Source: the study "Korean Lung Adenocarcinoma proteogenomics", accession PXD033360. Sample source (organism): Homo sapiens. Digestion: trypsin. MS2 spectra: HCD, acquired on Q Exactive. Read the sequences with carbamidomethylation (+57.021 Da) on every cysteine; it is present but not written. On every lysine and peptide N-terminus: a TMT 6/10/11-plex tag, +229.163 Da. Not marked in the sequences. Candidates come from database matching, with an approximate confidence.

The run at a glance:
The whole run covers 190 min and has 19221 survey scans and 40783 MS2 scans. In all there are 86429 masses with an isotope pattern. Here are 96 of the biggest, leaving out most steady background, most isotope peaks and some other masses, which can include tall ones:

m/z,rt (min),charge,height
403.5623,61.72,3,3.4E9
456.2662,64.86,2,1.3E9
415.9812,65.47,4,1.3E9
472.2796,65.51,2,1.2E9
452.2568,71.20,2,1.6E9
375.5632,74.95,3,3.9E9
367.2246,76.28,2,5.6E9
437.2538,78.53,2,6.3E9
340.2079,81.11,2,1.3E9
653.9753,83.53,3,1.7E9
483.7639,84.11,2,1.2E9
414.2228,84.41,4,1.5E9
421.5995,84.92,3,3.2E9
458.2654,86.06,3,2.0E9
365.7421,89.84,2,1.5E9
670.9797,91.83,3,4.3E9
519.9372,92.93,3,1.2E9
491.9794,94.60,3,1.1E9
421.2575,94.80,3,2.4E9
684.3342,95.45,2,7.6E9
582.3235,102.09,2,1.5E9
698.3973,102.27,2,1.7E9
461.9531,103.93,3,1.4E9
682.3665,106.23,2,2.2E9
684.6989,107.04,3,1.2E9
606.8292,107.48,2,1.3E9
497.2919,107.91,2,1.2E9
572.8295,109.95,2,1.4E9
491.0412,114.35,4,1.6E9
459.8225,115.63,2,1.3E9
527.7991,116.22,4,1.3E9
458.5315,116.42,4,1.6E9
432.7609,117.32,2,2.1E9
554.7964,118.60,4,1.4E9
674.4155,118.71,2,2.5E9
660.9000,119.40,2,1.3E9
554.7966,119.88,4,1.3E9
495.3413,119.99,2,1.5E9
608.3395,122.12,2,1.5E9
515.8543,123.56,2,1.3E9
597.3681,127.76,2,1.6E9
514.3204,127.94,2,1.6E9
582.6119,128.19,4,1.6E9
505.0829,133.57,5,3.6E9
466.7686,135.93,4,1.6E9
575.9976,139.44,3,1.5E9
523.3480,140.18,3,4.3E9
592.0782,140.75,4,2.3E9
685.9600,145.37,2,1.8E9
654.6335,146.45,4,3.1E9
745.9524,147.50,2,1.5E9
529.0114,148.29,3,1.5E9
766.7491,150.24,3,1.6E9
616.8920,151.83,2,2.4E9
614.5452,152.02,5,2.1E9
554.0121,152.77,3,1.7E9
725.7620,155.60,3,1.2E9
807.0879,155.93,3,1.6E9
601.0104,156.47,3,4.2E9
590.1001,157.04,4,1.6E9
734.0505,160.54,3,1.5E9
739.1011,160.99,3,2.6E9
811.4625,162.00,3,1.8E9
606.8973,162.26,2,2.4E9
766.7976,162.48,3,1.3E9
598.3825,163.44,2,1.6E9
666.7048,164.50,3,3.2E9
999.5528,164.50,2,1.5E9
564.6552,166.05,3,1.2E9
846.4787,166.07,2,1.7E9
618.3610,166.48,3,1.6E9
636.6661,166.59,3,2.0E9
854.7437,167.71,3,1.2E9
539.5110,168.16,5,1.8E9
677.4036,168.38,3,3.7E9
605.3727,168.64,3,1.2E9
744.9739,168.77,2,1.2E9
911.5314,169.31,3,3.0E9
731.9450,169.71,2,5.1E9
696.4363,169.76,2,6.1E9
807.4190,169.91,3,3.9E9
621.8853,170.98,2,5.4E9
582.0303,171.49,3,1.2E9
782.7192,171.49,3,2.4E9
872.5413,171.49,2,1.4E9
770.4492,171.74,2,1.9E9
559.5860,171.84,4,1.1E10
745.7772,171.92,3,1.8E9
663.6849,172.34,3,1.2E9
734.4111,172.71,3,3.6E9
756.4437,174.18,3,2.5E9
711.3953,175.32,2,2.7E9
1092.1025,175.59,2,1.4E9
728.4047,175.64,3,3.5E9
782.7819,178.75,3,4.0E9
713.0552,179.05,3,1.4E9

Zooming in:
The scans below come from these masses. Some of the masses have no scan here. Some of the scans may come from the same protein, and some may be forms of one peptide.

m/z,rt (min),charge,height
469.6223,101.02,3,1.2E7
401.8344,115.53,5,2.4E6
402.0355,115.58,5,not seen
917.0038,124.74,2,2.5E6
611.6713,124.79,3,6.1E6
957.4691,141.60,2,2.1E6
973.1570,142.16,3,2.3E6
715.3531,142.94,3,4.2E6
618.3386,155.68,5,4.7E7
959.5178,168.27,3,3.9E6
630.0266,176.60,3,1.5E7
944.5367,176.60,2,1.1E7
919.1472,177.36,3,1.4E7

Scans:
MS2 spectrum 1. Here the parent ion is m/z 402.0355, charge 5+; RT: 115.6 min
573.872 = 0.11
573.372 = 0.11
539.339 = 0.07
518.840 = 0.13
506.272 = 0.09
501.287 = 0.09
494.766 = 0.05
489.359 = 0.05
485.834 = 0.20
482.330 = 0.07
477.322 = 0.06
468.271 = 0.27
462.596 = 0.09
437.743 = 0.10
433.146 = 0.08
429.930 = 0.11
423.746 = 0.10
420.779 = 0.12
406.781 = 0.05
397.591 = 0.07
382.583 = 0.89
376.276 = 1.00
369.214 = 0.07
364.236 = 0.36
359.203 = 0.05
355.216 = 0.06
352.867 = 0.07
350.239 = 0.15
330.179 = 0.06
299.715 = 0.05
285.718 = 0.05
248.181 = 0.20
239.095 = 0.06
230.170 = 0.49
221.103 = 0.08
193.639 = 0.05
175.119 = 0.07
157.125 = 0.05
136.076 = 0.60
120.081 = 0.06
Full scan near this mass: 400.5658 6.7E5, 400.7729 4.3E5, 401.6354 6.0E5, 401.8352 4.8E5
Proposed sequence: RLVELLM(+15.99)HNDYK selected as M+1
Confidence in the match: strong
Source protein: Importin subunit alpha-7 (KPNA6, O60684) (or a close relative)
Assigned peaks: 376.276 y1; 136.076 imm Y; 230.170 intact tag; 364.236 b4++; 420.779 b5++; 482.330 b2-NH3; 539.339 y2; 477.322 b6++; 299.715 b3++; 193.639 b1++

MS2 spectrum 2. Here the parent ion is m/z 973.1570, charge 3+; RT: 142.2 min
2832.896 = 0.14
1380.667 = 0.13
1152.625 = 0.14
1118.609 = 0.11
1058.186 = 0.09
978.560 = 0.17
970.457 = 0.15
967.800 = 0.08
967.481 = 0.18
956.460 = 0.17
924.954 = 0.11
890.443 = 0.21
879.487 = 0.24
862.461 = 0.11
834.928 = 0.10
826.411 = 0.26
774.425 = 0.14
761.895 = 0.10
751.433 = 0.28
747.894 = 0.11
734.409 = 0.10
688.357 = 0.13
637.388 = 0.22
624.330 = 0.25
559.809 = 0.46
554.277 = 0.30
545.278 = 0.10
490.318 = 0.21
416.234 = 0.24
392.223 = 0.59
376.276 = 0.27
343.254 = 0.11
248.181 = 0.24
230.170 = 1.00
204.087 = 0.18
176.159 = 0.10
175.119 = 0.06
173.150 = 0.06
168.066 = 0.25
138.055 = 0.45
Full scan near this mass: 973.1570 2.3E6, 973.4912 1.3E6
Proposed sequence: ADETKDEQFEQCVQNFNK
Confidence in the match: very strong
Source protein: Myc box-dependent-interacting protein 1 (BIN1, O00499)
Assigned peaks: 230.170 intact tag; 559.809 b6++; 751.433 y4; 376.276 y1; 826.411 b10++; 624.330 b7++; 879.487 y5; 416.234 b2; 637.388 y3; 490.318 y2; 890.443 b11++; 967.481 precursor-NH3+++; 978.560 y6; 970.457 b12++; 688.357 b8++; 862.461 y5-NH3; 1118.609 b6; 545.278 b3; 761.895 b9++; 734.409 y4-NH3

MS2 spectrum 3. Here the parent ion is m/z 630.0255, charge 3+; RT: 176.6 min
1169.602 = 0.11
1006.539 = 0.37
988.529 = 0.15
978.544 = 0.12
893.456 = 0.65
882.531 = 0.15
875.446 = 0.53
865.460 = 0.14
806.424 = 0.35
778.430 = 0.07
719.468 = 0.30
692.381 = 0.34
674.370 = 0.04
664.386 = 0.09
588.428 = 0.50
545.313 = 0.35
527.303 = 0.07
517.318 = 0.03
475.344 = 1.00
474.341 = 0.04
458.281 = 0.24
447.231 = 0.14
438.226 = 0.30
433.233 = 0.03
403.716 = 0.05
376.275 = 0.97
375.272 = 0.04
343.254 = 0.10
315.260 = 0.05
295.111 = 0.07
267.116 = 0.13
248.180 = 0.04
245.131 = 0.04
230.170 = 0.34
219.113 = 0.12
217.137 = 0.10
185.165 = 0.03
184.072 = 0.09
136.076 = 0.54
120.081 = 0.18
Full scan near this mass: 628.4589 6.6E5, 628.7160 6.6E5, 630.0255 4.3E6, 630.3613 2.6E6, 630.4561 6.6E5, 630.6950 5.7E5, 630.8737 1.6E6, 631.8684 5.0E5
Proposed sequence: IDSFNSLYMLVK
Confidence in the match: very strong
Source protein: Exocyst complex component 1 (EXOC1, Q9NV70)
Assigned peaks: 475.344 y2; 376.275 y1; 893.456 b6; 136.076 imm Y; 875.446 b6-H2O; 588.428 y3; 1006.539 b7; 806.424 b5; 545.313 b3; 230.170 intact tag; 692.381 b4; 719.468 y4; 458.281 b2; 120.081 imm F; 882.531 y5; 988.529 b7-H2O; 865.460 a6; 267.116 internal-YM-CO; 978.544 a7; 1169.602 b8; 217.137 internal-ML-CO; 343.254 b1; 664.386 a4; 527.303 b3-H2O; 778.430 a5; 295.111 internal-YM; 315.260 a1; 674.370 b4-H2O; 245.131 internal-ML; 517.318 a3

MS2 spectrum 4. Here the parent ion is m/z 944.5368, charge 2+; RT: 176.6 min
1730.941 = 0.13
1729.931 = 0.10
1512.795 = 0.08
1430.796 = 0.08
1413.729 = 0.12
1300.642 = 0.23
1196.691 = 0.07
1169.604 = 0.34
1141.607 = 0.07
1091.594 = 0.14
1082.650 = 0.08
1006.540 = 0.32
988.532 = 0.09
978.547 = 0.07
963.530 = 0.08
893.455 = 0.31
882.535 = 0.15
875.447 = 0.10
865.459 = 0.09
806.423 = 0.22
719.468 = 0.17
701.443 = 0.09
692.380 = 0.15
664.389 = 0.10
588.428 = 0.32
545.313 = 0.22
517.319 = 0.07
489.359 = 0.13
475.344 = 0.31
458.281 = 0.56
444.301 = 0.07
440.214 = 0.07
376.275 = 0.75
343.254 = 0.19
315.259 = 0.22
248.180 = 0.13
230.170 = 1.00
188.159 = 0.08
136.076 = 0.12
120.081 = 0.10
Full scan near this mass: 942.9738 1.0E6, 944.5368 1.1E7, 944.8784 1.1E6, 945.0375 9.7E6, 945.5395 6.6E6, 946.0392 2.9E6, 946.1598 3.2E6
The same neutral mass as scan 3, at another charge and at about the same time. Shared peaks include that scan's b6, b7, b8, y1, y2, y3, y4 and y5.
Proposed sequence: IDSFNSLYMLVK
Confidence in the match: very strong
Source protein: Exocyst complex component 1 (EXOC1, Q9NV70)
Assigned peaks: 230.170 intact tag; 376.275 y1; 458.281 b2; 1169.604 b8; 588.428 y3; 1006.540 b7; 893.455 b6; 475.344 y2; 1300.642 b9; 545.313 b3; 806.423 b5; 315.259 a1; 343.254 b1; 719.468 y4; 692.380 b4; 882.535 y5; 136.076 imm Y; 1413.729 b10; 120.081 imm F; 875.447 b6-H2O; 664.389 a4; 988.532 b7-H2O; 865.459 a6; 1512.795 b11; 1430.796 y10; 1082.650 y7; 978.547 a7; 517.319 a3; 1141.607 a8; 1196.691 y8

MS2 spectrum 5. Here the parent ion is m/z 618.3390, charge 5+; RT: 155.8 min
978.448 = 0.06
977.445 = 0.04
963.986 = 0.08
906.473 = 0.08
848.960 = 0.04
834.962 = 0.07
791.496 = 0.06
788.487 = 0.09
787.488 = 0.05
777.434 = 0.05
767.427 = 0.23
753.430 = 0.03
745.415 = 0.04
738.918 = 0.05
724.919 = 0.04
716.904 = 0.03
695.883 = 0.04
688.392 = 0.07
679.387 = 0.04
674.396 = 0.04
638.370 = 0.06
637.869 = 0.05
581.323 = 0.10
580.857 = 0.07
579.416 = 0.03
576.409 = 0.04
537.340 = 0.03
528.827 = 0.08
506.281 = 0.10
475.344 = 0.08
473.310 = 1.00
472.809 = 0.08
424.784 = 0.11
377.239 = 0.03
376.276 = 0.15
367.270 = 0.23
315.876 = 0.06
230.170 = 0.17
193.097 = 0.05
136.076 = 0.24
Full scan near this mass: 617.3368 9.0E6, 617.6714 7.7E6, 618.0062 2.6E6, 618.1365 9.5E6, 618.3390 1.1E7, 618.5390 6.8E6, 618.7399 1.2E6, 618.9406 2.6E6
Proposed sequence: FEISAIRDLTTGYDDSQPDKK selected as M+1
Confidence in the match: very strong
Source protein: Phosphopentomutase (PGM2, Q96G03)
Assigned peaks: 473.310 y4++; 136.076 imm Y; 767.427 b12++; 367.270 y2++; 230.170 intact tag; 376.276 y1; 424.784 y3++; 581.323 b8++; 506.281 b2; 963.986 b15++; 528.827 y5-NH3++; 906.473 b14++; 580.857 y6++; 688.392 b10++; 638.370 y7++; 315.876 y4+++; 738.918 b11++; 637.869 b9++; 777.434 b5; 848.960 b13++; 679.387 b10-H2O++; 695.883 y8++; 537.340 y5++; 377.239 b1

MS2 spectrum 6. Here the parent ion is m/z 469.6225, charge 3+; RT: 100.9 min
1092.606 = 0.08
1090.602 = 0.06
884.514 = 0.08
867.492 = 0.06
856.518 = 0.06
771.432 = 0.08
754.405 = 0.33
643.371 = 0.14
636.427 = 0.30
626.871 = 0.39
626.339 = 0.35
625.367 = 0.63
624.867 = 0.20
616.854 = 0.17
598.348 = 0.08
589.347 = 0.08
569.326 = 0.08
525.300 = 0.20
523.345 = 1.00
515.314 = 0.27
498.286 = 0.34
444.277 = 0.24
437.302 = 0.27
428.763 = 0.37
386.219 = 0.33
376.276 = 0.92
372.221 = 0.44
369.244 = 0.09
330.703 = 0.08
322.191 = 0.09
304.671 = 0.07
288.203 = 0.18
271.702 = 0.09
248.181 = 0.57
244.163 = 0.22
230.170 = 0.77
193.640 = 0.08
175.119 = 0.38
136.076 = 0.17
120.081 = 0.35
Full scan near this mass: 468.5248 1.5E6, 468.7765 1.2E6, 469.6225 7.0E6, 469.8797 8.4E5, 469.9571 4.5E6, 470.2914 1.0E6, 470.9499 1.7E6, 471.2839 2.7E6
Proposed sequence: REQQLFK
Confidence in the match: very strong
Source protein: Importin subunit alpha-7 (KPNA6, O60684)
Assigned peaks: 523.345 y2; 376.276 y1; 230.170 intact tag; 625.367 b3-H2O; 120.081 imm F; 498.286 b2-NH3; 386.219 b4++; 754.405 b4-NH3; 636.427 y3; 515.314 b2; 643.371 b3; 322.191 b3++; 884.514 b5; 193.640 b1++; 771.432 b4; 856.518 a5; 867.492 b5-NH3

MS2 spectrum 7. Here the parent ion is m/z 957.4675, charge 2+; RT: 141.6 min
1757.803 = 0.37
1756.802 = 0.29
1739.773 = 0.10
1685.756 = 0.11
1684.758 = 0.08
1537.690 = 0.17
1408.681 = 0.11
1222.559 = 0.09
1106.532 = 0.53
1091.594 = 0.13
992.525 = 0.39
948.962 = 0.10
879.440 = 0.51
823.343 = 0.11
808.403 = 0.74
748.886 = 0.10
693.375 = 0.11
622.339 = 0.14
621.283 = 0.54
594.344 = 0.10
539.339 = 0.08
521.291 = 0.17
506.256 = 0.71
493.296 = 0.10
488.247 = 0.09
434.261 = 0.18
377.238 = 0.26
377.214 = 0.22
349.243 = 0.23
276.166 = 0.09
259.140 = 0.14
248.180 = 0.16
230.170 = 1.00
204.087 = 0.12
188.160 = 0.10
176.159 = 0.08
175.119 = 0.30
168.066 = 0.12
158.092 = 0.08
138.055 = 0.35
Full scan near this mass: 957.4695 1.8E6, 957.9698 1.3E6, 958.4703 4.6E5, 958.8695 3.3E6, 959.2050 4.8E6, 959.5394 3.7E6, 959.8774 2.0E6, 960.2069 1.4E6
Proposed sequence: FGSTADALVSDDETTR
Confidence in the match: very strong
Source protein: Transport and Golgi organization protein 1 homolog (MIA3, Q5JRA6)
Assigned peaks: 230.170 intact tag; 808.403 b6; 506.256 y4; 621.283 y5; 1106.532 y10; 879.440 b7; 992.525 b8; 175.119 y1; 377.238 b1; 349.243 a1; 377.214 y3; 434.261 b2; 521.291 b3; 1537.690 y15; 259.140 y2-NH3; 622.339 b4; 1091.594 b9; 1408.681 b12; 693.375 b5; 823.343 y7; 594.344 a4; 948.962 precursor-NH3++; 493.296 a3; 276.166 y2; 488.247 y4-H2O; 158.092 y1-NH3

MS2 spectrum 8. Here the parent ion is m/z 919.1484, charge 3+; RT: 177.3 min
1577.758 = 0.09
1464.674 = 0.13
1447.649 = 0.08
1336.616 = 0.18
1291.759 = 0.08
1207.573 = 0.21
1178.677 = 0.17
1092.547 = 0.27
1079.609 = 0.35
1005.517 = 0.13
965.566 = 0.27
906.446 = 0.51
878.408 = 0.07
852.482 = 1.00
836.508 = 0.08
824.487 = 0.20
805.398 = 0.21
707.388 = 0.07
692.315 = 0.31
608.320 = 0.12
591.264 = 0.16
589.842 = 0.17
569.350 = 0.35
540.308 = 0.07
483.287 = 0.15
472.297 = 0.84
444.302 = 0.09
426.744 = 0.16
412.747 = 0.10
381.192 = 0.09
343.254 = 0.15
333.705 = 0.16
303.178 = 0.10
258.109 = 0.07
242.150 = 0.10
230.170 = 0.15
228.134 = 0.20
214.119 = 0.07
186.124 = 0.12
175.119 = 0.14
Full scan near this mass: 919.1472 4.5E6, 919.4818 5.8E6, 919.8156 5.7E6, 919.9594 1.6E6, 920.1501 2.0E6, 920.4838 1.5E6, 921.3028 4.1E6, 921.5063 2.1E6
Proposed sequence: LEPPWINVLQEDSVTLTCQGAR
Confidence in the match: very strong
Source protein: Low affinity immunoglobulin gamma Fc region receptor II-a (FCGR2A, P12318)
Assigned peaks: 852.482 b5; 472.297 b2; 906.446 y8; 569.350 b3; 1079.609 b7; 692.315 y6; 965.566 b6; 1092.547 y10; 1207.573 y11; 805.398 y7; 228.134 internal-IN; 824.487 a5; 1336.616 y12; 1178.677 b8; 591.264 y5; 230.170 intact tag; 343.254 b1; 175.119 y1; 1464.674 y13; 1005.517 y9; 186.124 internal-NV-CO; 608.320 internal-PPWIN; 303.178 y3; 242.150 internal-LQ; 381.192 internal-PPW; 1577.758 y14; 444.302 a2; 1291.759 b9; 1447.649 y13-NH3; 707.388 internal-PPWINV; 214.119 internal-NV; 258.109 internal-QE

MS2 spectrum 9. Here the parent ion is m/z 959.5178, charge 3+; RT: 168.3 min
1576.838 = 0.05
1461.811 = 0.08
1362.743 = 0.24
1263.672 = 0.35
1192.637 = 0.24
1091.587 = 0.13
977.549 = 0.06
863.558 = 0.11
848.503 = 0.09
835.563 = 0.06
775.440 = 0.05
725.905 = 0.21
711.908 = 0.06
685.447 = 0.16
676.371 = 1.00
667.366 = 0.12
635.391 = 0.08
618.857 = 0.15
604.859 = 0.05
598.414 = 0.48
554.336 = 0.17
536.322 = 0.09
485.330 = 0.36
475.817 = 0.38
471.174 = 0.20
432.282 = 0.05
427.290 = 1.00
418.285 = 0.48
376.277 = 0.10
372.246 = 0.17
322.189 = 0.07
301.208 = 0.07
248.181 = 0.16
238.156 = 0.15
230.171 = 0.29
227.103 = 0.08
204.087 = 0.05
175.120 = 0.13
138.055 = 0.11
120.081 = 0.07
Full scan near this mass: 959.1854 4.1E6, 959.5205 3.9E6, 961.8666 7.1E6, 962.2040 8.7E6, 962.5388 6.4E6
Proposed sequence: AAILSM(+15.99)LPEEDVVATNENVVTLFR
Confidence in the match: very strong
Source protein: Tetratricopeptide repeat protein 39B (TTC39B, Q5VTQ0)
Assigned peaks: 598.414 b4; 485.330 b3; 1263.672 y11; 230.171 intact tag; 1362.743 y12; 1192.637 y10; 471.174 internal-PEED; 372.246 b2; 685.447 b5; 1091.587 y9; 175.120 y1; 848.503 y7; 536.322 y4; 1461.811 y13; 635.391 y5; 120.081 imm F; 322.189 y2; 301.208 b1; 977.549 y8; 1576.838 y14

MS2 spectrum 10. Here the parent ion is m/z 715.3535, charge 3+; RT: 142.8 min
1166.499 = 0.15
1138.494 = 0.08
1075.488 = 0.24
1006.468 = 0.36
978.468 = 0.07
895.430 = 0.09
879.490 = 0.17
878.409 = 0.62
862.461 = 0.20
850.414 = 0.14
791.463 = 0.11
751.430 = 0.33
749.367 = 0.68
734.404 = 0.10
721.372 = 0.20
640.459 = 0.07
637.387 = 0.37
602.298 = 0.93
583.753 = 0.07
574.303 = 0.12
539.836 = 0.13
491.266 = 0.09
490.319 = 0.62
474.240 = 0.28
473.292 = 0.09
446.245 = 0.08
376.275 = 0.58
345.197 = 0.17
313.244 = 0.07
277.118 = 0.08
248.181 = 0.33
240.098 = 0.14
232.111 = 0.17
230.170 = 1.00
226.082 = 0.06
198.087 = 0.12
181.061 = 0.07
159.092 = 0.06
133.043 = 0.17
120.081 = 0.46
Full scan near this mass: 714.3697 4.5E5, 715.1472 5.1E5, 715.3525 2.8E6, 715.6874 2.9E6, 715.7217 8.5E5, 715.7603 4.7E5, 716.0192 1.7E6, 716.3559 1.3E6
Against scan 2, this peptide measures about 773.41 Da lighter. Shared peaks include scan 2's y1, y2, y3, y4 and y5. Moved by the same mass: scan 2's b6 to 345.197 (b1 here).
Proposed sequence: DEQFEQCVQNFNK
Confidence in the match: very strong
Source protein: Myc box-dependent-interacting protein 1 (BIN1, O00499)
Assigned peaks: 230.170 intact tag; 602.298 b3; 749.367 b4; 878.409 b5; 490.319 y2; 376.275 y1; 120.081 imm F; 637.387 y3; 1006.468 b6; 751.430 y4; 474.240 b2; 862.461 y5-NH3; 721.372 a4; 345.197 b1; 133.043 imm C(cam); 879.490 y5; 1166.499 b7; 850.414 a5; 574.303 a3; 734.404 y4-NH3; 473.292 y2-NH3; 277.118 internal-FE; 446.245 a2; 978.468 a6

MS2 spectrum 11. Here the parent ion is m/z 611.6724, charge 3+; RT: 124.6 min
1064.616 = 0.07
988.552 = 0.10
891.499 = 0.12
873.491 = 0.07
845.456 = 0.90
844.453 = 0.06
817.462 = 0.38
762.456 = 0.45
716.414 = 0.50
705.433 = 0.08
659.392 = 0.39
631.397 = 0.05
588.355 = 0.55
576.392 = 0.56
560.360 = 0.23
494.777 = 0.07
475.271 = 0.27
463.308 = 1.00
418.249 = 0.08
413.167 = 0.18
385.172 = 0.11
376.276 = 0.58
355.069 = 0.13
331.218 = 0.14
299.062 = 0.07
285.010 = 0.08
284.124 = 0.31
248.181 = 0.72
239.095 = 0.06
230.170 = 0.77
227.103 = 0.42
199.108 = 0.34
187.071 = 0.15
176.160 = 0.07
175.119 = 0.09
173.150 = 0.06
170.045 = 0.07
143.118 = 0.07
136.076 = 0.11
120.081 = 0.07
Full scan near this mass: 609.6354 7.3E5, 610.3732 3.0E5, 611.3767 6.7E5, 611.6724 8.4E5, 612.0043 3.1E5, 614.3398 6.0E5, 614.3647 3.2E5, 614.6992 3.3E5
Proposed sequence: TSGLAGEPEGELSK
Confidence in the match: very strong
Source protein: Transport and Golgi organization protein 1 homolog (MIA3, Q5JRA6)
Assigned peaks: 463.308 y2; 845.456 b7; 230.170 intact tag; 376.276 y1; 576.392 y3; 588.355 b4; 716.414 b6; 762.456 y5; 227.103 internal-EP; 659.392 b5; 817.462 a7; 199.108 internal-EP-CO; 284.124 internal-GEP; 475.271 b3; 560.360 a4; 413.167 internal-GEPE; 187.071 internal-GE; 331.218 b1; 891.499 y6; 988.552 y7; 418.249 b2; 705.433 y4; 873.491 y6-H2O; 494.777 y7++; 631.397 a5

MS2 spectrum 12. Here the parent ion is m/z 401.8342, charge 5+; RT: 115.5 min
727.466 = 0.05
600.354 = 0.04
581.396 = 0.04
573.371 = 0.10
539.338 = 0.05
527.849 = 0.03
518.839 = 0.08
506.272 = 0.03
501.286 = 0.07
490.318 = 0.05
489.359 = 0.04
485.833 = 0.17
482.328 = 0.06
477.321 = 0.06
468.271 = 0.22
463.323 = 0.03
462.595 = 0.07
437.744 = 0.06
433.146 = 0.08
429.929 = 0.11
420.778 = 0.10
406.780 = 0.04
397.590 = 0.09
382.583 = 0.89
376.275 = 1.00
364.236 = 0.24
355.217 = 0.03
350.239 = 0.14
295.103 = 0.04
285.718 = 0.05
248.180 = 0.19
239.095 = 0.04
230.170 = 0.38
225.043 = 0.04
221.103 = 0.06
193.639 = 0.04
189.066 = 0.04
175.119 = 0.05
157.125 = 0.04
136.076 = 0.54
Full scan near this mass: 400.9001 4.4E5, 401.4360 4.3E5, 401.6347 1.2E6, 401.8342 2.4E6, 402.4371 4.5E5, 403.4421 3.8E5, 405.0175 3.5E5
Proposed sequence: RLVELLM(+15.99)HNDYK
Confidence in the match: strong
Source protein: Importin subunit alpha-7 (KPNA6, O60684) (or a close relative)
Assigned peaks: 376.275 y1; 136.076 imm Y; 230.170 intact tag; 364.236 b4++; 420.778 b5++; 482.328 b2-NH3; 477.321 b6++; 727.466 b4; 539.338 y2; 581.396 b3-NH3; 193.639 b1++

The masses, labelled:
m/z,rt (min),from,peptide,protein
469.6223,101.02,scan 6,REQQLFK,KPNA6
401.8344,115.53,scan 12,RLVELLM(+15.99)HNDYK,KPNA6 (or a close relative)
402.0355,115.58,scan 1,RLVELLM(+15.99)HNDYK selected as M+1,KPNA6 (or a close relative)
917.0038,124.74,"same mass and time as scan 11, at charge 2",TSGLAGEPEGELSK,MIA3
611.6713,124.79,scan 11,TSGLAGEPEGELSK,MIA3
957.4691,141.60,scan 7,FGSTADALVSDDETTR,MIA3
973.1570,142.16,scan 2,ADETKDEQFEQCVQNFNK,BIN1
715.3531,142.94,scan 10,DEQFEQCVQNFNK,BIN1
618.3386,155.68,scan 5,FEISAIRDLTTGYDDSQPDKK selected as M+1,PGM2
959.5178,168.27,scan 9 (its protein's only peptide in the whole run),AAILSM(+15.99)LPEEDVVATNENVVTLFR,TTC39B (rests on one peptide)
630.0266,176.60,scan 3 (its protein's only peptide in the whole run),IDSFNSLYMLVK,EXOC1 (rests on one peptide)
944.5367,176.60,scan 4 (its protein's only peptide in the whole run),IDSFNSLYMLVK,EXOC1 (rests on one peptide)
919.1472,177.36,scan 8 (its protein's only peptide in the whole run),LEPPWINVLQEDSVTLTCQGAR,FCGR2A (rests on one peptide)

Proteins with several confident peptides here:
- Scans 1, 6 and 12: 2 peptides of Importin subunit alpha-7 (KPNA6, O60684). These scans cover residues 43-49 and 298-309 of its 536 residues. 1 of the peptides could also come from a close relative.
- Scans 2 and 10: 2 peptides of Myc box-dependent-interacting protein 1 (BIN1, O00499). These scans cover residues 36-53 of its 593 residues.
- Scans 7 and 11: 2 peptides of Transport and Golgi organization protein 1 homolog (MIA3, Q5JRA6). These scans cover residues 279-294 and 864-877 of its 1907 residues.